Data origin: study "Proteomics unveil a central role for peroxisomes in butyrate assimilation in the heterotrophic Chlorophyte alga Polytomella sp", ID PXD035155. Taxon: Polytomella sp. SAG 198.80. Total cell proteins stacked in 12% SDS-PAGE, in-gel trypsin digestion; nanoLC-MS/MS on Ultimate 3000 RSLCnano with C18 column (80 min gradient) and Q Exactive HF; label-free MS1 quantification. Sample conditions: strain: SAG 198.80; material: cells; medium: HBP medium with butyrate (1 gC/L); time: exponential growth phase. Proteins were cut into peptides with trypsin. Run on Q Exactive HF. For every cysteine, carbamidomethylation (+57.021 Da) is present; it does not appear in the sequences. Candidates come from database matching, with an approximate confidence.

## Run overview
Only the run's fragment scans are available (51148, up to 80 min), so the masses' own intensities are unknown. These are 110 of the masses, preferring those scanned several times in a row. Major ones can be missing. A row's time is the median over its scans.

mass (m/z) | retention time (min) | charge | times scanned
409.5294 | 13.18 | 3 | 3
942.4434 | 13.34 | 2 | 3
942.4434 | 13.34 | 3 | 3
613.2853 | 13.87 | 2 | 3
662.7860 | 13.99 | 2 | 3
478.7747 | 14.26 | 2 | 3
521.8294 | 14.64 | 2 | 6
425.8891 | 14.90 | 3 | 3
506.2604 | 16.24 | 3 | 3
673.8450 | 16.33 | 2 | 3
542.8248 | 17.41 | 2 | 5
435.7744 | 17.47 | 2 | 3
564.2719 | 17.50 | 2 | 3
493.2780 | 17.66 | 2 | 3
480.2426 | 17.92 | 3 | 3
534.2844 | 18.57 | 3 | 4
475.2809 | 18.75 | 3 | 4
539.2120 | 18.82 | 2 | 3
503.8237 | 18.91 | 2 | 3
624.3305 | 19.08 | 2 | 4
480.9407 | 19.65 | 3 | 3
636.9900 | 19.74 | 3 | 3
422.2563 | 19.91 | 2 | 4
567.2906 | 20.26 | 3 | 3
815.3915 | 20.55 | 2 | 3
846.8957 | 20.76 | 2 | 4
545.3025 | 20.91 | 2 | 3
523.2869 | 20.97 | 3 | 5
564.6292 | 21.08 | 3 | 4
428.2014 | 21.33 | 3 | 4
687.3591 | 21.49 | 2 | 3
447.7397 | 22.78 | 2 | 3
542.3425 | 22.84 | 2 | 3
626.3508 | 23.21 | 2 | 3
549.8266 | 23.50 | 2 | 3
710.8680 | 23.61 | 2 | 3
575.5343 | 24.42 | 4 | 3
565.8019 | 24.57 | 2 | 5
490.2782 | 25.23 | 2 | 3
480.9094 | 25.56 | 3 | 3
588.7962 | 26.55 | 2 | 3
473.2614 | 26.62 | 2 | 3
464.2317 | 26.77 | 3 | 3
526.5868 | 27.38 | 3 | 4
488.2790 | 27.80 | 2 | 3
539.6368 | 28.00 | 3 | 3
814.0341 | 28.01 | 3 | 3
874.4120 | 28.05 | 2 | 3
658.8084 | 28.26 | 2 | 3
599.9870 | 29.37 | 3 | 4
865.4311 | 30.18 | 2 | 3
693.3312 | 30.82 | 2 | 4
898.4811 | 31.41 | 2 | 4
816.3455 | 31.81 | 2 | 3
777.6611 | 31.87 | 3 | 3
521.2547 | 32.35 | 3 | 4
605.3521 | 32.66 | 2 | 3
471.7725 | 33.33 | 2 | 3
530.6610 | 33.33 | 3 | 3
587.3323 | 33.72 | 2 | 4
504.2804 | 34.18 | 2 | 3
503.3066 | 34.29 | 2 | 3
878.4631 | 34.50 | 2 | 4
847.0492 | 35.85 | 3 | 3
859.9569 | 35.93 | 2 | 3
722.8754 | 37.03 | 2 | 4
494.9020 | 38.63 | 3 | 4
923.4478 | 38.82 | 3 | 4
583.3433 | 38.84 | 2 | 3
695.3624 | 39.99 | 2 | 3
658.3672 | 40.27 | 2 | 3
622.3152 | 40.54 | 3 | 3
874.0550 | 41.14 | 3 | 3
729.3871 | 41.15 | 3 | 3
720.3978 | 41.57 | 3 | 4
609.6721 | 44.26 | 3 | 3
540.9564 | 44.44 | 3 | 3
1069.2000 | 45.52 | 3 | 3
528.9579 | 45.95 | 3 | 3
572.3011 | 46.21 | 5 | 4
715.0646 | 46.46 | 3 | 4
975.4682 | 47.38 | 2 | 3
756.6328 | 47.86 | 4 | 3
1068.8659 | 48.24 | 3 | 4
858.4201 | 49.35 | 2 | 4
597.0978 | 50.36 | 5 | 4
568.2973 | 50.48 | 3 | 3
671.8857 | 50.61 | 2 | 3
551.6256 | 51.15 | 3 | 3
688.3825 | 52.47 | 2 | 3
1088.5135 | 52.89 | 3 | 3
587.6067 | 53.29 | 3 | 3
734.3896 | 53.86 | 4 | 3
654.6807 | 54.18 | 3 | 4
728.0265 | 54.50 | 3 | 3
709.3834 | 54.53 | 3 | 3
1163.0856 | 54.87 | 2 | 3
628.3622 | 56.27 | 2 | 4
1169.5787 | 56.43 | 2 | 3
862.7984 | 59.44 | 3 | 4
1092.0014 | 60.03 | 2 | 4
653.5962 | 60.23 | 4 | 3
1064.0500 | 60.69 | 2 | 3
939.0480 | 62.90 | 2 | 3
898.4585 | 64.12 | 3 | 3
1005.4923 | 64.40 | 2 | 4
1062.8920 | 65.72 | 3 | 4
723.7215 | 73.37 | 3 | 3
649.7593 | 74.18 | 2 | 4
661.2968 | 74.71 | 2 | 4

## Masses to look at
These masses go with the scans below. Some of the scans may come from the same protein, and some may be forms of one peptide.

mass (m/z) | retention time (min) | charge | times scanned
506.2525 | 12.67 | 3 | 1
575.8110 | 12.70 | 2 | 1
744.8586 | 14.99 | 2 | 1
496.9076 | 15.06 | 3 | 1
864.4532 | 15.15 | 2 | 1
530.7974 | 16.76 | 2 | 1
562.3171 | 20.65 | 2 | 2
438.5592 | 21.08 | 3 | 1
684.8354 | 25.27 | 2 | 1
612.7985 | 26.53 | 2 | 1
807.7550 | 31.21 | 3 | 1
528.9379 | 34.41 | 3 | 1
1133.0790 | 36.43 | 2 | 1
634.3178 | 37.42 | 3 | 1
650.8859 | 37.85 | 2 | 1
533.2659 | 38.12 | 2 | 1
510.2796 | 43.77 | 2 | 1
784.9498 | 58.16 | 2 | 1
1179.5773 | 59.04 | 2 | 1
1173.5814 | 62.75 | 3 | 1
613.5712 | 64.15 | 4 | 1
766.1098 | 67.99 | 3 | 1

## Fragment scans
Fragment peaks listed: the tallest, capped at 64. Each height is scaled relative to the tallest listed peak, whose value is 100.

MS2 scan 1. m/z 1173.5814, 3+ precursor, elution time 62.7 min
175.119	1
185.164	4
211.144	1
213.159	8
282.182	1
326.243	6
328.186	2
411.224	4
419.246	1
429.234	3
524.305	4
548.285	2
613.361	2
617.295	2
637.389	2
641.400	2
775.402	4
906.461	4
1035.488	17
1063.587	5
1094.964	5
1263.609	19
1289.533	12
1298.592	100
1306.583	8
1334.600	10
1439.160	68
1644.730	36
Best match: LVLVDTPLAPYFSENLTHEDLDEMNIEIMR picked at isotope +1 (90%)
Matched peaks:
175.119	1	y1
185.164	4	a2
211.144	1	internal-PL
213.159	8	b2
282.182	1	internal-PLA
326.243	6	b3
328.186	2	internal-LVD
411.224	4	?
419.246	1	y3
429.234	3	internal-LVDT
524.305	4	?
548.285	2	y4
613.361	2	?
617.295	2	?
637.389	2	?
641.400	2	?
775.402	4	y6
906.461	4	y7
1035.488	17	y8
1063.587	5	?
1094.964	5	?
1263.609	19	y10
1289.533	12	?
1298.592	100	y21++
1306.583	8	?
1334.600	10	?
1439.160	68	y24++
1644.730	36	y13

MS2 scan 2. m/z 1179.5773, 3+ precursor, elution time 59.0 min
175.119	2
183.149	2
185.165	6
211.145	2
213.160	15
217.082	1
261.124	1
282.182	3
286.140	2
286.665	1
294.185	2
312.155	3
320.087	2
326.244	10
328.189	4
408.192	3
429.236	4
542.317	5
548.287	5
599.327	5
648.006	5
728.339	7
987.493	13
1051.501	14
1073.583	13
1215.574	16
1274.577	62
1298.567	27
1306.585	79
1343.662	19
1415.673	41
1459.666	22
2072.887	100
Best match: LVLVDTPLAPYFSENLTHEDLDEM(ox)NIEIMR picked at isotope +3 (55%); alternatively something unlisted (45%)
Matched peaks:
175.119	2	y1
183.149	2	?
185.165	6	a2
211.145	2	?
213.160	15	b2
217.082	1	?
261.124	1	?
282.182	3	internal-PLA
286.140	2	?
286.665	1	?
294.185	2	?
312.155	3	?
320.087	2	?
326.244	10	b3
328.189	4	internal-LVD
408.192	3	internal-PYF
429.236	4	internal-LVDT
542.317	5	?
548.287	5	y4
599.327	5	?
648.006	5	?
728.339	7	?
987.493	13	y8-CH4SO
1051.501	14	y8
1073.583	13	?
1215.574	16	?
1274.577	62	?
1298.567	27	?
1306.585	79	y21++
1343.662	19	?
1415.673	41	?
1459.666	22	y12-CH4SO
2072.887	100	?

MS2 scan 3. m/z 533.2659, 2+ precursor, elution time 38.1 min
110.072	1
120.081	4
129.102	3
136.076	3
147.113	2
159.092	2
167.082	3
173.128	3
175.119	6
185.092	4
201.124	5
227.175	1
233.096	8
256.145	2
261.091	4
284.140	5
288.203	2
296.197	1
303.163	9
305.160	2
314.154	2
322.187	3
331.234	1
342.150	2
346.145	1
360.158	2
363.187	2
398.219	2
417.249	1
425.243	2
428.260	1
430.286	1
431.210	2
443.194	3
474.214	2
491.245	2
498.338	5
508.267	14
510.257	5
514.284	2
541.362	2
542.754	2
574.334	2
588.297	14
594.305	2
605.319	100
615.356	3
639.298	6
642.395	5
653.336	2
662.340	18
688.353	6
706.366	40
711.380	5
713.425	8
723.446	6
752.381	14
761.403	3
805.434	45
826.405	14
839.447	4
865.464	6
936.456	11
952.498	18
Best match: EMVTPWFR (99%)
Matched peaks:
110.072	1	?
120.081	4	imm F
129.102	3	?
136.076	3	?
147.113	2	?
159.092	2	imm W
167.082	3	?
173.128	3	internal-VT-CO
175.119	6	y1
185.092	4	?
201.124	5	internal-VT
227.175	1	?
233.096	8	a2
256.145	2	internal-PW-CO
261.091	4	b2
284.140	5	internal-PW
288.203	2	?
296.197	1	?
303.163	9	y4++
305.160	2	y2-NH3
314.154	2	?
322.187	3	y2
331.234	1	?
342.150	2	b3-H2O
346.145	1	?
360.158	2	b3
363.187	2	?
398.219	2	?
417.249	1	?
425.243	2	?
428.260	1	?
430.286	1	?
431.210	2	internal-PWF
443.194	3	b4-H2O
474.214	2	?
491.245	2	y3-NH3
498.338	5	?
508.267	14	y3
510.257	5	?
514.284	2	?
541.362	2	?
542.754	2	?
574.334	2	?
588.297	14	y4-NH3
594.305	2	?
605.319	100	y4
615.356	3	?
639.298	6	?
642.395	5	?
653.336	2	?
662.340	18	?
688.353	6	y5-H2O
706.366	40	y5
711.380	5	?
713.425	8	?
723.446	6	?
752.381	14	?
761.403	3	?
805.434	45	y6
826.405	14	?
839.447	4	?
865.464	6	?
936.456	11	?
952.498	18	?

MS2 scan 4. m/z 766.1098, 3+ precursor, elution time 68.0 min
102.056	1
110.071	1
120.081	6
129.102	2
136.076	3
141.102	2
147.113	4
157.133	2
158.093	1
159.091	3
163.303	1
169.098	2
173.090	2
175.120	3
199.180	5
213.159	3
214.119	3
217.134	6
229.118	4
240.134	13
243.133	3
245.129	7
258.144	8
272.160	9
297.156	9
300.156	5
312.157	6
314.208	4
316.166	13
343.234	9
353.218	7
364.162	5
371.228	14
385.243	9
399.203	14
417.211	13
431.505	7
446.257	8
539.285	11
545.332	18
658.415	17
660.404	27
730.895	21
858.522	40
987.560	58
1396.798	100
Best match: VSAIIPFATPAQIESLIVEAVK (90%)
Matched peaks:
102.056	1	imm E
110.071	1	?
120.081	6	imm F
129.102	2	y1-H2O
136.076	3	?
141.102	2	?
147.113	4	y1
157.133	2	?
158.093	1	?
159.091	3	?
163.303	1	?
169.098	2	b2-H2O
173.090	2	internal-AT
175.120	3	?
199.180	5	?
213.159	3	internal-IV
214.119	3	?
217.134	6	internal-PF-CO
229.118	4	internal-VE
240.134	13	b3-H2O
243.133	3	internal-IE
245.129	7	internal-PF
258.144	8	b3
272.160	9	internal-SAI
297.156	9	internal-PAQ
300.156	5	internal-VEA
312.157	6	?
314.208	4	internal-SLI
316.166	13	internal-PFA
343.234	9	a4
353.218	7	b4-H2O
364.162	5	?
371.228	14	b4
385.243	9	internal-SAII
399.203	14	?
417.211	13	internal-PFAT
431.505	7	?
446.257	8	y4
539.285	11	?
545.332	18	y5
658.415	17	y6
660.404	27	?
730.895	21	?
858.522	40	y8
987.560	58	y9
1396.798	100	y13

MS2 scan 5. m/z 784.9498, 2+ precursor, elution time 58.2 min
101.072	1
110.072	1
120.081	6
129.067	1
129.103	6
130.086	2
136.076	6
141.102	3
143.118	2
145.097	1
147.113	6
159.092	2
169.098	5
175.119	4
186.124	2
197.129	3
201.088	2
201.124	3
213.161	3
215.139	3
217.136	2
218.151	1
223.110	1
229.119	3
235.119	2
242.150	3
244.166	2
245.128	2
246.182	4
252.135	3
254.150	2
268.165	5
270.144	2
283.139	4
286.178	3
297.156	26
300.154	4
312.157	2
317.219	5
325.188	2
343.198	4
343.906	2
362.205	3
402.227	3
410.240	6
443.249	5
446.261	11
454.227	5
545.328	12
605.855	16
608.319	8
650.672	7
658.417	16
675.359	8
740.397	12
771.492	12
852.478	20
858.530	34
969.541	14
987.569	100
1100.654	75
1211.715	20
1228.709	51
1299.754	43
Compared with scan 4, the neutral mass is about 727.42 Da lighter. Shared peaks include that scan's y1, y4, y5, y6, y8 and y9.
Best match: ATPAQIESLIVEAVK (98%)
Matched peaks:
101.072	1	imm Q
110.072	1	?
120.081	6	?
129.067	1	?
129.103	6	y1-H2O
130.086	2	y1-NH3
136.076	6	?
141.102	3	internal-PA-CO
143.118	2	?
145.097	1	a2
147.113	6	y1
159.092	2	?
169.098	5	internal-PA
175.119	4	?
186.124	2	?
197.129	3	?
201.088	2	internal-EA
201.124	3	internal-SL
213.161	3	internal-IV
215.139	3	?
217.136	2	?
218.151	1	?
223.110	1	?
229.119	3	internal-VE
235.119	2	?
242.150	3	a3
244.166	2	?
245.128	2	?
246.182	4	y2
252.135	3	b3-H2O
254.150	2	?
268.165	5	?
270.144	2	b3
283.139	4	?
286.178	3	?
297.156	26	internal-PAQ
300.154	4	internal-VEA
312.157	2	?
317.219	5	y3
325.188	2	?
343.198	4	?
343.906	2	?
362.205	3	?
402.227	3	?
410.240	6	internal-PAQI
443.249	5	internal-IESL
446.261	11	y4
454.227	5	?
545.328	12	y5
605.855	16	y11-H2O++
608.319	8	?
650.672	7	?
658.417	16	y6
675.359	8	?
740.397	12	?
771.492	12	y7
852.478	20	?
858.530	34	y8
969.541	14	?
987.569	100	y9
1100.654	75	y10
1211.715	20	?
1228.709	51	y11
1299.754	43	y12

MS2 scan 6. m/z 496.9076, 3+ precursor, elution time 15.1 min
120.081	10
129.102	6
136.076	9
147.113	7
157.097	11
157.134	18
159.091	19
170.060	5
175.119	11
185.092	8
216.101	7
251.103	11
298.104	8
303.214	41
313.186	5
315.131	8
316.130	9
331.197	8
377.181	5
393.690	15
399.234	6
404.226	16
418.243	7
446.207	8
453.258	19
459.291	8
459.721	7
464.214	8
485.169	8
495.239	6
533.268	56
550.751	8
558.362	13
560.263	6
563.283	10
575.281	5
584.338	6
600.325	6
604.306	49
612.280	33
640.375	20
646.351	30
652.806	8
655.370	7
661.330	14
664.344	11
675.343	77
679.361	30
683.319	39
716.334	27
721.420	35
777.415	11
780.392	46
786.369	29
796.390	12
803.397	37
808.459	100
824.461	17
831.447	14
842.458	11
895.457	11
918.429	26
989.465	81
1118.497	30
Best match: ALWEADQAADDKR (99%)
Matched peaks:
120.081	10	?
129.102	6	?
136.076	9	?
147.113	7	?
157.097	11	?
157.134	18	a2
159.091	19	imm W
170.060	5	?
175.119	11	y1
185.092	8	?
216.101	7	?
251.103	11	?
298.104	8	?
303.214	41	y2
313.186	5	?
315.131	8	internal-ADQ
316.130	9	internal-WE
331.197	8	?
377.181	5	?
393.690	15	y7-NH3++
399.234	6	?
404.226	16	?
418.243	7	y3
446.207	8	?
453.258	19	?
459.291	8	?
459.721	7	y8++
464.214	8	?
485.169	8	?
495.239	6	y9++
533.268	56	y4
550.751	8	y10-H2O++
558.362	13	?
560.263	6	?
563.283	10	?
575.281	5	?
584.338	6	?
600.325	6	?
604.306	49	y5
612.280	33	?
640.375	20	?
646.351	30	?
652.806	8	?
655.370	7	?
661.330	14	?
664.344	11	?
675.343	77	y6
679.361	30	?
683.319	39	?
716.334	27	?
721.420	35	?
777.415	11	?
780.392	46	?
786.369	29	y7-NH3
796.390	12	?
803.397	37	y7
808.459	100	?
824.461	17	?
831.447	14	?
842.458	11	?
895.457	11	?
918.429	26	y8
989.465	81	y9
1118.497	30	y10
Likely interfering peptide: SPSYVNVVK (2+), giving 147.113 y1, 185.092 b2, 459.291 y4, 558.362 y5, 721.420 y6, 808.459 y7

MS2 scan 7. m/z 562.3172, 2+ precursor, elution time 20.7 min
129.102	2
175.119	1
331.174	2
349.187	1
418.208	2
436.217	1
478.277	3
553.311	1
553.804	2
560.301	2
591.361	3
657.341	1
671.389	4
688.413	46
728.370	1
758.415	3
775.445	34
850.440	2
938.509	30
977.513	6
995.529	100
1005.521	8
Best match: no reliable match

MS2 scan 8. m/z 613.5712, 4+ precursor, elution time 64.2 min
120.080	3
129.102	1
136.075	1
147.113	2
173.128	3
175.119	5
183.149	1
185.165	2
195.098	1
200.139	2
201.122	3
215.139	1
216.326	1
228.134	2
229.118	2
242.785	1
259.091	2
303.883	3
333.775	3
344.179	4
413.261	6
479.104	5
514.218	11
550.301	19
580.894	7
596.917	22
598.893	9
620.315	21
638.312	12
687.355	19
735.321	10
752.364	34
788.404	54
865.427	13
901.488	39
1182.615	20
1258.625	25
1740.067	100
Best match: NLSHSVNIQSLEEVITHFLDR (90%)
Matched peaks:
120.080	3	imm F
129.102	1	?
136.075	1	?
147.113	2	?
173.128	3	internal-LS-CO
175.119	5	y1
183.149	1	?
185.165	2	?
195.098	1	?
200.139	2	a2
201.122	3	internal-LS
215.139	1	internal-IT
216.326	1	?
228.134	2	b2
229.118	2	internal-EV
242.785	1	?
259.091	2	internal-EE
303.883	3	?
333.775	3	?
344.179	4	y5++
413.261	6	?
479.104	5	?
514.218	11	?
550.301	19	y4
580.894	7	?
596.917	22	?
598.893	9	?
620.315	21	b6-H2O
638.312	12	?
687.355	19	y5
735.321	10	?
752.364	34	b7
788.404	54	y6
865.427	13	?
901.488	39	y7
1182.615	20	?
1258.625	25	y10
1740.067	100	?

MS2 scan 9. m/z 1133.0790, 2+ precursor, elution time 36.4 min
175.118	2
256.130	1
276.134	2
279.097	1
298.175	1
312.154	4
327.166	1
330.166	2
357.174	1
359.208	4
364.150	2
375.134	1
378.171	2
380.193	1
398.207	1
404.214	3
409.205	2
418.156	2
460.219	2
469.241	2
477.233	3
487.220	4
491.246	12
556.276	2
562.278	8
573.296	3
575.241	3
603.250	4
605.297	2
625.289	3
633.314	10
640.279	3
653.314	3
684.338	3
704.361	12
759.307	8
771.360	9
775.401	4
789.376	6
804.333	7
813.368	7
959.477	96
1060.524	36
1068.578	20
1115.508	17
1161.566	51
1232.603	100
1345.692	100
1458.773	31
Best match: LSEFQTTILATTPSAAAASGAEK (99%)
Matched peaks:
175.118	2	?
256.130	1	internal-PSA
276.134	2	internal-FQ
279.097	1	?
298.175	1	?
312.154	4	b3-H2O
327.166	1	internal-PSAA
330.166	2	b3
357.174	1	internal-TPSA
359.208	4	?
364.150	2	internal-SEF
375.134	1	?
378.171	2	?
380.193	1	?
398.207	1	?
404.214	3	y4
409.205	2	?
418.156	2	?
460.219	2	?
469.241	2	internal-PSAAAA
477.233	3	b4
487.220	4	?
491.246	12	y5
556.276	2	?
562.278	8	y6
573.296	3	?
575.241	3	?
603.250	4	?
605.297	2	b5
625.289	3	?
633.314	10	y7
640.279	3	?
653.314	3	?
684.338	3	?
704.361	12	y8
759.307	8	?
771.360	9	?
775.401	4	y9
789.376	6	b7-H2O
804.333	7	?
813.368	7	?
959.477	96	y11
1060.524	36	y12
1068.578	20	?
1115.508	17	?
1161.566	51	y13
1232.603	100	y14
1345.692	100	y15
1458.773	31	y16

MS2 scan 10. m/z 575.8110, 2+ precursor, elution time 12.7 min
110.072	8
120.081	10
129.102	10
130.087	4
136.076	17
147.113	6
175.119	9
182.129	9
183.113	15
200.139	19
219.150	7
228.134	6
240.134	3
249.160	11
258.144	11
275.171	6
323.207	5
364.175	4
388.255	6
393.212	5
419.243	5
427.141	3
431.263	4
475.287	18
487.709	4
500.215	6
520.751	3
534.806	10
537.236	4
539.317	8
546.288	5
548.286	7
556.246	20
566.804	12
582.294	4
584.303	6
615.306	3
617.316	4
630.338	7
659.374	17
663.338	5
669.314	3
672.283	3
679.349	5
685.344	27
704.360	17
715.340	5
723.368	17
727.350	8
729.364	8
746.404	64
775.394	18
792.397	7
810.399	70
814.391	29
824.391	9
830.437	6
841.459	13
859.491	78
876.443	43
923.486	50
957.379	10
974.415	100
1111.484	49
Best match: QVLSM(ox)TSLQK (99%)
Matched peaks:
110.072	8	?
120.081	10	?
129.102	10	y1-H2O
130.087	4	y1-NH3
136.076	17	?
147.113	6	y1
175.119	9	?
182.129	9	?
183.113	15	?
200.139	19	a2
219.150	7	?
228.134	6	b2
240.134	3	?
249.160	11	?
258.144	11	y2-NH3
275.171	6	y2
323.207	5	b3-H2O
364.175	4	?
388.255	6	y3
393.212	5	?
419.243	5	?
427.141	3	?
431.263	4	?
475.287	18	y4
487.709	4	?
500.215	6	?
520.751	3	?
534.806	10	?
537.236	4	?
539.317	8	?
546.288	5	?
548.286	7	?
556.246	20	?
566.804	12	precursor-H2O++
582.294	4	?
584.303	6	?
615.306	3	?
617.316	4	?
630.338	7	?
659.374	17	y6-CH4SO
663.338	5	?
669.314	3	?
672.283	3	?
679.349	5	?
685.344	27	?
704.360	17	?
715.340	5	?
723.368	17	y6
727.350	8	?
729.364	8	?
746.404	64	y7-CH4SO
775.394	18	?
792.397	7	y7-H2O
810.399	70	y7
814.391	29	?
824.391	9	?
830.437	6	?
841.459	13	?
859.491	78	y8-CH4SO
876.443	43	b8
923.486	50	y8
957.379	10	?
974.415	100	?
1111.484	49	?
Likely interfering peptide: LYTASADGNLK (2+), giving 431.263 y4, 546.288 y5, 704.360 y7, 775.394 y8

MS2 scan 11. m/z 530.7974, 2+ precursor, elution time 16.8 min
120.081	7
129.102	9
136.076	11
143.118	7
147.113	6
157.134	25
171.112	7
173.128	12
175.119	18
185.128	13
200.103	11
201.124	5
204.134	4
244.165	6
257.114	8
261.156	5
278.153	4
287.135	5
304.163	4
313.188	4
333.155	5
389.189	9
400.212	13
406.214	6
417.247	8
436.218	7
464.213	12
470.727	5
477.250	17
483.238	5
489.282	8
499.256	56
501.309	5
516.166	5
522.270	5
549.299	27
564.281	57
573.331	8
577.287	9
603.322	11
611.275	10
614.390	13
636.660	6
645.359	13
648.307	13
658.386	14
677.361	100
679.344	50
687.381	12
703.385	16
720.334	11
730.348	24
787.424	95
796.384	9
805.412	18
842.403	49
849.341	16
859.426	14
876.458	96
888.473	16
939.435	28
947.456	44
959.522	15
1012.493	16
Best match: AIAQLSAQMK (99%)
Matched peaks:
120.081	7	?
129.102	9	y1-H2O
136.076	11	?
143.118	7	?
147.113	6	y1
157.134	25	a2
171.112	7	?
173.128	12	internal-LS-CO
175.119	18	?
185.128	13	b2
200.103	11	internal-AQ
201.124	5	internal-LS
204.134	4	?
244.165	6	?
257.114	8	?
261.156	5	?
278.153	4	y2
287.135	5	internal-SAQ
304.163	4	?
313.188	4	internal-IAQ
333.155	5	?
389.189	9	y3-NH3
400.212	13	?
406.214	6	y3
417.247	8	?
436.218	7	?
464.213	12	?
470.727	5	?
477.250	17	y4
483.238	5	?
489.282	8	?
499.256	56	?
501.309	5	?
516.166	5	?
522.270	5	?
549.299	27	?
564.281	57	y5
573.331	8	?
577.287	9	?
603.322	11	?
611.275	10	?
614.390	13	?
636.660	6	?
645.359	13	?
648.307	13	?
658.386	14	?
677.361	100	y6
679.344	50	?
687.381	12	?
703.385	16	?
720.334	11	?
730.348	24	?
787.424	95	?
796.384	9	?
805.412	18	?
842.403	49	?
849.341	16	?
859.426	14	y8-NH3
876.458	96	y8
888.473	16	?
939.435	28	?
947.456	44	?
959.522	15	?
1012.493	16	?

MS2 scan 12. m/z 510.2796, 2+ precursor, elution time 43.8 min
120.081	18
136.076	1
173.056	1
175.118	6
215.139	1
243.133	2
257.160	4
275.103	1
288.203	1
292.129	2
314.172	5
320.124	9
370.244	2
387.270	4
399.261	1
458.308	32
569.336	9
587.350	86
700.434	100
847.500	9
Best match: DGFLEAIVR (99%)
Matched peaks:
120.081	18	imm F
136.076	1	?
173.056	1	b2
175.118	6	y1
215.139	1	internal-LE-CO
243.133	2	internal-LE
257.160	4	y2-NH3
275.103	1	?
288.203	1	?
292.129	2	a3
314.172	5	internal-LEA
320.124	9	b3
370.244	2	y3-NH3
387.270	4	y3
399.261	1	?
458.308	32	y4
569.336	9	y5-H2O
587.350	86	y5
700.434	100	y6
847.500	9	y7

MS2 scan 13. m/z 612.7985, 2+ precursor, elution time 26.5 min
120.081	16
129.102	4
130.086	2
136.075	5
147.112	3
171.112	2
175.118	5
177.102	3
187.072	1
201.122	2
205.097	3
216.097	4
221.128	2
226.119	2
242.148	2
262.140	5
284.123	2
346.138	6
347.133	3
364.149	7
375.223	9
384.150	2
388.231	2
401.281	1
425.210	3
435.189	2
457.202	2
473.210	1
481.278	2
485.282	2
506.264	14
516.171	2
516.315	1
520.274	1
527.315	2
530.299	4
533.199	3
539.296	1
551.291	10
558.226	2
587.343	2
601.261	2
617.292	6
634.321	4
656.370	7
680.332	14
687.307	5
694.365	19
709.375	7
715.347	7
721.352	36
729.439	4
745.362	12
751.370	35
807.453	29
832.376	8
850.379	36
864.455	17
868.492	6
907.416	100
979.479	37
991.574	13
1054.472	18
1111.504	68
Best match: LGFGESQMLDK (99%)
Matched peaks:
120.081	16	imm F
129.102	4	y1-H2O
130.086	2	y1-NH3
136.075	5	?
147.112	3	y1
171.112	2	b2
175.118	5	?
177.102	3	internal-GF-CO
187.072	1	internal-GE
201.122	2	?
205.097	3	internal-GF
216.097	4	internal-SQ
221.128	2	?
226.119	2	?
242.148	2	?
262.140	5	y2
284.123	2	?
346.138	6	?
347.133	3	?
364.149	7	?
375.223	9	y3
384.150	2	?
388.231	2	?
401.281	1	?
425.210	3	?
435.189	2	?
457.202	2	?
473.210	1	?
481.278	2	?
485.282	2	?
506.264	14	y4
516.171	2	?
516.315	1	?
520.274	1	?
527.315	2	?
530.299	4	?
533.199	3	?
539.296	1	?
551.291	10	?
558.226	2	?
587.343	2	?
601.261	2	?
617.292	6	y5-NH3
634.321	4	y5
656.370	7	?
680.332	14	?
687.307	5	?
694.365	19	?
709.375	7	?
715.347	7	?
721.352	36	y6
729.439	4	?
745.362	12	?
751.370	35	?
807.453	29	?
832.376	8	?
850.379	36	b8
864.455	17	?
868.492	6	?
907.416	100	y8
979.479	37	?
991.574	13	?
1054.472	18	?
1111.504	68	y10

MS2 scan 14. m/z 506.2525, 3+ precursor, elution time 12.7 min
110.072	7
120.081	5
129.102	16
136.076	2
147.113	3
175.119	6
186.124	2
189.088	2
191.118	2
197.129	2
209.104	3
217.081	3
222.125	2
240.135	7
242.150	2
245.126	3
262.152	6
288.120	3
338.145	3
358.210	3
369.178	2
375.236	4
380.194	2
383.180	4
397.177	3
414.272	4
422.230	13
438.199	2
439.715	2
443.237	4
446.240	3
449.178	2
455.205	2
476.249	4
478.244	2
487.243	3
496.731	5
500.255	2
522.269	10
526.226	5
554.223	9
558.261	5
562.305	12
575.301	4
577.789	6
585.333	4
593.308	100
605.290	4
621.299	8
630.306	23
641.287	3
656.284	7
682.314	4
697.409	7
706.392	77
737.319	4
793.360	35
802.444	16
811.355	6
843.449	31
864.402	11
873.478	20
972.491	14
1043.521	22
Best match: EKSEAEHLSMLSR (99%)
Matched peaks:
110.072	7	imm H
120.081	5	?
129.102	16	?
136.076	2	?
147.113	3	?
175.119	6	y1
186.124	2	?
189.088	2	internal-SE-CO
191.118	2	?
197.129	2	?
209.104	3	?
217.081	3	internal-SE
222.125	2	?
240.135	7	b2-H2O
242.150	2	?
245.126	3	y2-NH3
262.152	6	y2
288.120	3	internal-SEA
338.145	3	internal-AEH
358.210	3	y3-NH3
369.178	2	?
375.236	4	y3
380.194	2	internal-EHL
383.180	4	?
397.177	3	b7-H2O++
414.272	4	?
422.230	13	y7++
438.199	2	?
439.715	2	?
443.237	4	?
446.240	3	?
449.178	2	?
455.205	2	?
476.249	4	?
478.244	2	?
487.243	3	?
496.731	5	?
500.255	2	precursor-H2O+++
522.269	10	y9++
526.226	5	?
554.223	9	?
558.261	5	?
562.305	12	?
575.301	4	y5-H2O
577.789	6	y10-H2O++
585.333	4	?
593.308	100	y5
605.290	4	?
621.299	8	y11-H2O++
630.306	23	y11++
641.287	3	?
656.284	7	b6-H2O
682.314	4	?
697.409	7	?
706.392	77	y6
737.319	4	?
793.360	35	?
802.444	16	?
811.355	6	b7
843.449	31	y7
864.402	11	?
873.478	20	?
972.491	14	y8
1043.521	22	y9

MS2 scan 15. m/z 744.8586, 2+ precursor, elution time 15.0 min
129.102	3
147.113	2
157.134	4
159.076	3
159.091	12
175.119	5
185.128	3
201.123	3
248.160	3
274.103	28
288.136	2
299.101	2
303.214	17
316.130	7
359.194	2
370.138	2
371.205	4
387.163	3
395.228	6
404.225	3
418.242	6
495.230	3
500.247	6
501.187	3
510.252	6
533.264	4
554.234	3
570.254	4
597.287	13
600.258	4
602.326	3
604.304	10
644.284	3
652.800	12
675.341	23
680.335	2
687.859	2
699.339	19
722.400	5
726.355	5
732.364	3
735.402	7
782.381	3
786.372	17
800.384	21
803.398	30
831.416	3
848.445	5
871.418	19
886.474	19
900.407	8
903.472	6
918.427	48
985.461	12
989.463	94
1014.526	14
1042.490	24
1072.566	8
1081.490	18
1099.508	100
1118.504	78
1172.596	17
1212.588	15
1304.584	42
Same neutral mass as scan 6, at another charge and at about the same time. The peaks in common include scan 6's y4, y5, y6, y7, y8, y9, y9++ and y10.
Best match: ALWEADQAADDKR (99%)
Matched peaks:
129.102	3	?
147.113	2	?
157.134	4	a2
159.076	3	?
159.091	12	imm W
175.119	5	y1
185.128	3	b2
201.123	3	?
248.160	3	?
274.103	28	?
288.136	2	internal-WE-CO
299.101	2	?
303.214	17	y2
316.130	7	internal-WE
359.194	2	?
370.138	2	?
371.205	4	b3
387.163	3	internal-WEA
395.228	6	?
404.225	3	?
418.242	6	y3
495.230	3	y9++
500.247	6	b4
501.187	3	?
510.252	6	?
533.264	4	y4
554.234	3	?
570.254	4	?
597.287	13	?
600.258	4	?
602.326	3	?
604.304	10	y5
644.284	3	y11-NH3++
652.800	12	y11++
675.341	23	y6
680.335	2	?
687.859	2	?
699.339	19	?
722.400	5	?
726.355	5	?
732.364	3	?
735.402	7	?
782.381	3	?
786.372	17	y7-NH3
800.384	21	?
803.398	30	y7
831.416	3	?
848.445	5	?
871.418	19	?
886.474	19	?
900.407	8	y8-H2O
903.472	6	?
918.427	48	y8
985.461	12	?
989.463	94	y9
1014.526	14	?
1042.490	24	?
1072.566	8	?
1081.490	18	?
1099.508	100	?
1118.504	78	y10
1172.596	17	?
1212.588	15	?
1304.584	42	y11

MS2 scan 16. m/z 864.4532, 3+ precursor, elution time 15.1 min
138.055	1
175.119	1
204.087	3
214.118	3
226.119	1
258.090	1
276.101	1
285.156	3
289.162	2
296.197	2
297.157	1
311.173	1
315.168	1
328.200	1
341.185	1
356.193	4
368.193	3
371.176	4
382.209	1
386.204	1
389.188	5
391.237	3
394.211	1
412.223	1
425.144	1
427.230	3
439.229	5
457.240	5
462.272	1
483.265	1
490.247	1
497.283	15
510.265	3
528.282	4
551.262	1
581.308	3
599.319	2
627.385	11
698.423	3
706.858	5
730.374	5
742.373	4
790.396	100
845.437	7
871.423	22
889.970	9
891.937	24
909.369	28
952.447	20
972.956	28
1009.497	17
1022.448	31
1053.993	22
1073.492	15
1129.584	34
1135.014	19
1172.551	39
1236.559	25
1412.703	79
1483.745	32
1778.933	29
Best match: AAAATAAAAAAPVVAPSDNETAAPSAPKK picked at isotope +1 (90%)
Matched peaks:
138.055	1	?
175.119	1	?
204.087	3	?
214.118	3	b3
226.119	1	?
258.090	1	?
276.101	1	?
285.156	3	b4
289.162	2	?
296.197	2	internal-PVV
297.157	1	?
311.173	1	internal-AAAP
315.168	1	internal-AAAT
328.200	1	?
341.185	1	internal-TAAP
356.193	4	?
368.193	3	b5-H2O
371.176	4	?
382.209	1	?
386.204	1	b5
389.188	5	?
391.237	3	?
394.211	1	?
412.223	1	?
425.144	1	?
427.230	3	?
439.229	5	b6-H2O
457.240	5	b6
462.272	1	?
483.265	1	?
490.247	1	?
497.283	15	?
510.265	3	b7-H2O
528.282	4	b7
551.262	1	?
581.308	3	b8-H2O
599.319	2	b8
627.385	11	y6
698.423	3	y7
706.858	5	y14++
730.374	5	?
742.373	4	y15++
790.396	100	?
845.437	7	?
871.423	22	?
889.970	9	y18++
891.937	24	?
909.369	28	?
952.447	20	?
972.956	28	?
1009.497	17	?
1022.448	31	?
1053.993	22	?
1073.492	15	?
1129.584	34	?
1135.014	19	?
1172.551	39	?
1236.559	25	?
1412.703	79	y14
1483.745	32	y15
1778.933	29	y18

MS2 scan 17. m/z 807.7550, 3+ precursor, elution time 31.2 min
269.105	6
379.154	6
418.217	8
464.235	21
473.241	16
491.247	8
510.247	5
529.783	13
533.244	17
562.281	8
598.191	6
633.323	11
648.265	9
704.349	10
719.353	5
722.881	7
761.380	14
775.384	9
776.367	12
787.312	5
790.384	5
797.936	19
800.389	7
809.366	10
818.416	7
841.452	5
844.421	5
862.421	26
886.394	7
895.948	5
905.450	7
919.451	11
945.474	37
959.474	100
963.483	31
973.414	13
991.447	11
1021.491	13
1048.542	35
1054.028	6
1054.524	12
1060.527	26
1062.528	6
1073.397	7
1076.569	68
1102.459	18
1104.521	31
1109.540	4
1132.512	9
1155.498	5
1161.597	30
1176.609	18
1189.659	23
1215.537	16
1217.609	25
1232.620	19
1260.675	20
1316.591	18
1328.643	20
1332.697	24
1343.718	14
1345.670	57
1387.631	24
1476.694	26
Compared with scan 9, this peptide measures about 156.10 Da heavier. Shared peaks include that scan's y6, y7, y8, y9, y11, y12, y14 and y15. Shifted by that mass: scan 9's b5 to 761.380 (b6 here).
Best match: RLSEFQTTILATTPSAAAASGAEK (99%)
Matched peaks:
269.105	6	?
379.154	6	?
418.217	8	?
464.235	21	?
473.241	16	y5-H2O
491.247	8	y5
510.247	5	?
529.783	13	b9-H2O++
533.244	17	?
562.281	8	y6
598.191	6	?
633.323	11	y7
648.265	9	?
704.349	10	y8
719.353	5	?
722.881	7	b13-H2O++
761.380	14	b6
775.384	9	y9
776.367	12	?
787.312	5	?
790.384	5	?
797.936	19	?
800.389	7	?
809.366	10	?
818.416	7	?
841.452	5	?
844.421	5	b7-H2O
862.421	26	y10
886.394	7	?
895.948	5	?
905.450	7	?
919.451	11	?
945.474	37	b8-H2O
959.474	100	y11
963.483	31	b8
973.414	13	?
991.447	11	?
1021.491	13	?
1048.542	35	?
1054.028	6	?
1054.524	12	?
1060.527	26	y12
1062.528	6	?
1073.397	7	?
1076.569	68	b9
1102.459	18	?
1104.521	31	?
1109.540	4	?
1132.512	9	?
1155.498	5	?
1161.597	30	y13
1176.609	18	?
1189.659	23	b10
1215.537	16	?
1217.609	25	?
1232.620	19	y14
1260.675	20	b11
1316.591	18	?
1328.643	20	y15-NH3
1332.697	24	?
1343.718	14	b12-H2O
1345.670	57	y15
1387.631	24	?
1476.694	26	?

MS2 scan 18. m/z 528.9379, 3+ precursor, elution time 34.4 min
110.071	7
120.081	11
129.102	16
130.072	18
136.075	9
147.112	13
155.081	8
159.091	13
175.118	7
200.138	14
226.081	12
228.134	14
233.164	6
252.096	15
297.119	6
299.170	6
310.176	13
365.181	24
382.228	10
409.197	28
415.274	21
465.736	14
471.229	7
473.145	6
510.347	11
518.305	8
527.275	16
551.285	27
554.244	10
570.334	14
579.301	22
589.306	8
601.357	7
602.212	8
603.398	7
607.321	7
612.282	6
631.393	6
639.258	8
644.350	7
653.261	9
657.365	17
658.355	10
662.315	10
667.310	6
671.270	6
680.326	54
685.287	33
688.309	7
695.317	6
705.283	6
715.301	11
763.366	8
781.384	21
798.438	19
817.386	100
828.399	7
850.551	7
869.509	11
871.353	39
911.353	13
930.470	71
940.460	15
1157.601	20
Best match: ENALNILHETMTAK (90%)
Matched peaks:
110.071	7	imm H
120.081	11	?
129.102	16	y1-H2O
130.072	18	?
136.075	9	?
147.112	13	y1
155.081	8	?
159.091	13	?
175.118	7	?
200.138	14	y2-H2O
226.081	12	b2-H2O
228.134	14	?
233.164	6	?
252.096	15	?
297.119	6	b3-H2O
299.170	6	internal-NAL
310.176	13	?
365.181	24	?
382.228	10	?
409.197	28	y7++
415.274	21	?
465.736	14	y8++
471.229	7	?
473.145	6	?
510.347	11	?
518.305	8	?
527.275	16	?
551.285	27	y5
554.244	10	?
570.334	14	?
579.301	22	y10++
589.306	8	?
601.357	7	?
602.212	8	?
603.398	7	?
607.321	7	?
612.282	6	?
631.393	6	?
639.258	8	?
644.350	7	?
653.261	9	?
657.365	17	?
658.355	10	?
662.315	10	y6-H2O
667.310	6	?
671.270	6	?
680.326	54	y6
685.287	33	?
688.309	7	?
695.317	6	?
705.283	6	?
715.301	11	?
763.366	8	?
781.384	21	?
798.438	19	?
817.386	100	y7
828.399	7	?
850.551	7	?
869.509	11	?
871.353	39	?
911.353	13	?
930.470	71	y8
940.460	15	?
1157.601	20	y10

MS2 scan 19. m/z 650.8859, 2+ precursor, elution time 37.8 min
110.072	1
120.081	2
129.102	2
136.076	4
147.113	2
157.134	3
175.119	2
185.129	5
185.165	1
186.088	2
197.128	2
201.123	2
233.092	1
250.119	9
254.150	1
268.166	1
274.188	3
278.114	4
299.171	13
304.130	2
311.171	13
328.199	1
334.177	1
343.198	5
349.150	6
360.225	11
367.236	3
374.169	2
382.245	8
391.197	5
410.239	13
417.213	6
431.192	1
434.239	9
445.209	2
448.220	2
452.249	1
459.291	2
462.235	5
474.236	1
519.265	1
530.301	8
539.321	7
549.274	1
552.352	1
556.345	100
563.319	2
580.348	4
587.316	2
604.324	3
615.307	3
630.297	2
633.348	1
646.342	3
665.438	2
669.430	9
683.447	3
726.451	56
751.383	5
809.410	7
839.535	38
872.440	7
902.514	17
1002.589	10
Best match: LANYLGIPVNVK (99%)
Matched peaks:
110.072	1	?
120.081	2	?
129.102	2	y1-H2O
136.076	4	imm Y
147.113	2	y1
157.134	3	a2
175.119	2	?
185.129	5	b2
185.165	1	?
186.088	2	internal-AN
197.128	2	internal-PV
201.123	2	?
233.092	1	?
250.119	9	internal-NY-CO
254.150	1	?
268.166	1	internal-GIP
274.188	3	?
278.114	4	internal-NY
299.171	13	b3
304.130	2	?
311.171	13	internal-PVN
328.199	1	?
334.177	1	internal-YLG
343.198	5	y3-NH3
349.150	6	internal-ANY
360.225	11	y3
367.236	3	internal-GIPV
374.169	2	?
382.245	8	?
391.197	5	internal-NYL
410.239	13	internal-PVNV
417.213	6	?
431.192	1	?
434.239	9	a4
445.209	2	b4-NH3
448.220	2	internal-NYLG
452.249	1	?
459.291	2	y4
462.235	5	b4
474.236	1	?
519.265	1	?
530.301	8	?
539.321	7	y5-NH3
549.274	1	?
552.352	1	?
556.345	100	y5
563.319	2	?
580.348	4	?
587.316	2	?
604.324	3	?
615.307	3	?
630.297	2	?
633.348	1	?
646.342	3	?
665.438	2	?
669.430	9	y6
683.447	3	?
726.451	56	y7
751.383	5	?
809.410	7	?
839.535	38	y8
872.440	7	?
902.514	17	?
1002.589	10	y9

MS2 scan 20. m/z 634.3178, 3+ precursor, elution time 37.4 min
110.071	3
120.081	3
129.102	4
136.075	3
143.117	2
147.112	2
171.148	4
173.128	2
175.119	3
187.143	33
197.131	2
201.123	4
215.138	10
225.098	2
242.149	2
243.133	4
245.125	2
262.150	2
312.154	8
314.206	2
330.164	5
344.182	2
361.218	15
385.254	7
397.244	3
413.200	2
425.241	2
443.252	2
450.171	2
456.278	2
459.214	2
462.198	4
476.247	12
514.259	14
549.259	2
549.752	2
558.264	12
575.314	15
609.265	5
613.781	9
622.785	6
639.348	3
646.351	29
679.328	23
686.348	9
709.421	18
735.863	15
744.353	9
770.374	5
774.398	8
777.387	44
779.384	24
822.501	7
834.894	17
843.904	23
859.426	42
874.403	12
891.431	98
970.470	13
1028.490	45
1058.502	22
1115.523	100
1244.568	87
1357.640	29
Best match: TLESLLESHNMAVDVSR (99%)
Matched peaks:
110.071	3	imm H
120.081	3	?
129.102	4	?
136.075	3	?
143.117	2	?
147.112	2	?
171.148	4	?
173.128	2	internal-SL-CO
175.119	3	y1
187.143	33	a2
197.131	2	b2-H2O
201.123	4	internal-SL
215.138	10	b2
225.098	2	internal-SH
242.149	2	?
243.133	4	internal-LE
245.125	2	y2-NH3
262.150	2	y2
312.154	8	internal-LES-H2O
314.206	2	internal-SLL
330.164	5	internal-LES
344.182	2	b3
361.218	15	y3
385.254	7	?
397.244	3	?
413.200	2	b4-H2O
425.241	2	?
443.252	2	?
450.171	2	?
456.278	2	?
459.214	2	y4-NH3
462.198	4	?
476.247	12	y4
514.259	14	?
549.259	2	y10-H2O++
549.752	2	y10-NH3++
558.264	12	y10++
575.314	15	y5
609.265	5	?
613.781	9	y11-H2O++
622.785	6	y11++
639.348	3	?
646.351	29	y6
679.328	23	y12++
686.348	9	?
709.421	18	?
735.863	15	y13++
744.353	9	?
770.374	5	y14-H2O++
774.398	8	?
777.387	44	y7
779.384	24	y14++
822.501	7	?
834.894	17	y15-H2O++
843.904	23	y15++
859.426	42	?
874.403	12	y8-NH3
891.431	98	y8
970.470	13	?
1028.490	45	y9
1058.502	22	?
1115.523	100	y10
1244.568	87	y11
1357.640	29	y12

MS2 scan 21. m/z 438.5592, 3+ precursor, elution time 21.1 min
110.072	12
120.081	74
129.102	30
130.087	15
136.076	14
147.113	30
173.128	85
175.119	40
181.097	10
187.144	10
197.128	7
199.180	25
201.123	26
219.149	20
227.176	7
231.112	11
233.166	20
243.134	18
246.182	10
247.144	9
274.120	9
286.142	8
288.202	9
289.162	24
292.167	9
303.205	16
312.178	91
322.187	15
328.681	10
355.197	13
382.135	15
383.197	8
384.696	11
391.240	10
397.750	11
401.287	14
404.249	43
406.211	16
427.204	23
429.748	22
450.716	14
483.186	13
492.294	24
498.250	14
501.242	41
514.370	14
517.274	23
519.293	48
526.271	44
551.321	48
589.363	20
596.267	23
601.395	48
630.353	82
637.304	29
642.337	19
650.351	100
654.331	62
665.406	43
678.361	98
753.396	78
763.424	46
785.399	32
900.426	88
Best match: NGFLEVQVDHR (99%)
Matched peaks:
110.072	12	imm H
120.081	74	imm F
129.102	30	?
130.087	15	?
136.076	14	?
147.113	30	?
173.128	85	?
175.119	40	y1
181.097	10	?
187.144	10	?
197.128	7	?
199.180	25	?
201.123	26	?
219.149	20	?
227.176	7	?
231.112	11	?
233.166	20	?
243.134	18	?
246.182	10	?
247.144	9	?
274.120	9	?
286.142	8	?
288.202	9	?
289.162	24	?
292.167	9	?
303.205	16	?
312.178	91	y2
322.187	15	?
328.681	10	?
355.197	13	?
382.135	15	?
383.197	8	?
384.696	11	?
391.240	10	?
397.750	11	?
401.287	14	?
404.249	43	?
406.211	16	?
427.204	23	y3
429.748	22	?
450.716	14	?
483.186	13	?
492.294	24	?
498.250	14	?
501.242	41	?
514.370	14	?
517.274	23	?
519.293	48	?
526.271	44	y4
551.321	48	?
589.363	20	?
596.267	23	?
601.395	48	?
630.353	82	?
637.304	29	y5-NH3
642.337	19	?
650.351	100	?
654.331	62	y5
665.406	43	?
678.361	98	?
753.396	78	y6
763.424	46	?
785.399	32	?
900.426	88	?
Likely interfering peptide: SILTDEHLCVK (3+), giving 147.113 y1, 201.123 b2, 246.182 y2, 406.211 y3, 519.293 y4, 785.399 y6, 900.426 y7

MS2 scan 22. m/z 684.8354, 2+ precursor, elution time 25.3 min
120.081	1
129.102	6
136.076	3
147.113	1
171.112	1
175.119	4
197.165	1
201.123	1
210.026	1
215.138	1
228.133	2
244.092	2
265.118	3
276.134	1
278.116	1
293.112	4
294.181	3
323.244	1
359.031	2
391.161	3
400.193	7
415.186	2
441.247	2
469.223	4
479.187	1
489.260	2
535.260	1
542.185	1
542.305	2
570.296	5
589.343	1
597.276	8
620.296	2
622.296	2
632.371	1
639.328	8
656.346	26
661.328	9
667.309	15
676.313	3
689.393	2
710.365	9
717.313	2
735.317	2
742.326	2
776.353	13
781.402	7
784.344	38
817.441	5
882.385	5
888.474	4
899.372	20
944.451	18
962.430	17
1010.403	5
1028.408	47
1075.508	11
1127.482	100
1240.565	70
Best match: KLVEDWEYMR (99%)
Matched peaks:
120.081	1	?
129.102	6	?
136.076	3	imm Y
147.113	1	?
171.112	1	?
175.119	4	y1
197.165	1	?
201.123	1	?
210.026	1	?
215.138	1	?
228.133	2	?
244.092	2	?
265.118	3	internal-EY-CO
276.134	1	?
278.116	1	?
293.112	4	internal-EY
294.181	3	?
323.244	1	b3-H2O
359.031	2	?
391.161	3	?
400.193	7	?
415.186	2	?
441.247	2	?
469.223	4	y3
479.187	1	?
489.260	2	?
535.260	1	?
542.185	1	?
542.305	2	?
570.296	5	?
589.343	1	?
597.276	8	?
620.296	2	?
622.296	2	?
632.371	1	?
639.328	8	?
656.346	26	?
661.328	9	?
667.309	15	?
676.313	3	?
689.393	2	?
710.365	9	?
717.313	2	?
735.317	2	?
742.326	2	?
776.353	13	?
781.402	7	?
784.344	38	y5
817.441	5	?
882.385	5	?
888.474	4	?
899.372	20	y6
944.451	18	?
962.430	17	?
1010.403	5	y7-H2O
1028.408	47	y7
1075.508	11	?
1127.482	100	y8
1240.565	70	y9

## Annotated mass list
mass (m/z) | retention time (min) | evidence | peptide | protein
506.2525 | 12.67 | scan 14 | EKSEAEHLSMLSR | PCI domain-containing protein (A0A7S0YIT4)
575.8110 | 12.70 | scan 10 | QVLSM(ox)TSLQK | PCI domain-containing protein (A0A7S0YIT4)
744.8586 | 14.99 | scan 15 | ALWEADQAADDKR | PCI domain-containing protein (A0A7S0YIT4)
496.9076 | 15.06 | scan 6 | ALWEADQAADDKR | PCI domain-containing protein (A0A7S0YIT4)
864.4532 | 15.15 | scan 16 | AAAATAAAAAAPVVAPSDNETAAPSAPKK picked at isotope +1 | PCI domain-containing protein (A0A7S0YIT4)
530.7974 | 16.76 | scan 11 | AIAQLSAQMK | PCI domain-containing protein (A0A7S0YIT4)
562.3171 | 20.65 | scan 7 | unknown | -
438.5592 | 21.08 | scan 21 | NGFLEVQVDHR | PCI domain-containing protein (A0A7S0YIT4)
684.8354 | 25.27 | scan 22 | KLVEDWEYMR | V-type proton ATPase subunit (A0A7S0VQI3)
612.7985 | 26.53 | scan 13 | LGFGESQMLDK | V-type proton ATPase subunit (A0A7S0VQI3)
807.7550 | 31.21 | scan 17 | RLSEFQTTILATTPSAAAASGAEK | PCI domain-containing protein (A0A7S0YIT4)
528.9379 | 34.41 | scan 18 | ENALNILHETMTAK | PCI domain-containing protein (A0A7S0YIT4)
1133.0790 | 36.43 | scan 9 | LSEFQTTILATTPSAAAASGAEK | PCI domain-containing protein (A0A7S0YIT4)
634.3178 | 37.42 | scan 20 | TLESLLESHNMAVDVSR | PCI domain-containing protein (A0A7S0YIT4)
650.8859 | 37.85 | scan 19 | LANYLGIPVNVK | PCI domain-containing protein (A0A7S0YIT4)
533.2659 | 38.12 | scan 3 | EMVTPWFR | PCI domain-containing protein (A0A7S0YIT4)
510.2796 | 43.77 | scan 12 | DGFLEAIVR | V-type proton ATPase subunit (A0A7S0VQI3)
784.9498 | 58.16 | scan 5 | ATPAQIESLIVEAVK | PCI domain-containing protein (A0A7S0YIT4)
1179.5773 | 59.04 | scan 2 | LVLVDTPLAPYFSENLTHEDLDEM(ox)NIEIMR picked at isotope +3 (uncertain) | V-type proton ATPase subunit (A0A7S0VQI3), if the peptide is right
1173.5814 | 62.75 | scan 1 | LVLVDTPLAPYFSENLTHEDLDEMNIEIMR picked at isotope +1 | V-type proton ATPase subunit (A0A7S0VQI3)
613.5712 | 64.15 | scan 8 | NLSHSVNIQSLEEVITHFLDR | PCI domain-containing protein (A0A7S0YIT4)
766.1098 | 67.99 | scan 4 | VSAIIPFATPAQIESLIVEAVK | PCI domain-containing protein (A0A7S0YIT4)

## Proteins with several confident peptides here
- Scans 1, 12, 13 and 22: 4 peptides of V-type proton ATPase subunit (PPAR00522_LOCUS22465, A0A7S0VQI3, Polytomella parva). These scans cover residues 20-28, 84-93, 160-189 and 288-298 of its 322 residues. Scan 2 may belong here too.
- Scans 3, 4, 5, 6, 8, 9, 10, 11, 14, 15, 16, 17, 18, 19, 20 and 21: 15 peptides of PCI domain-containing protein (PPAR00522_LOCUS13665, A0A7S0YIT4, Polytomella parva). These scans cover residues 31-44, 83-103, 152-159, 378-389, 394-403, 495-527, 559-612, 676-685, 754-766 and 895-923 of its 993 residues.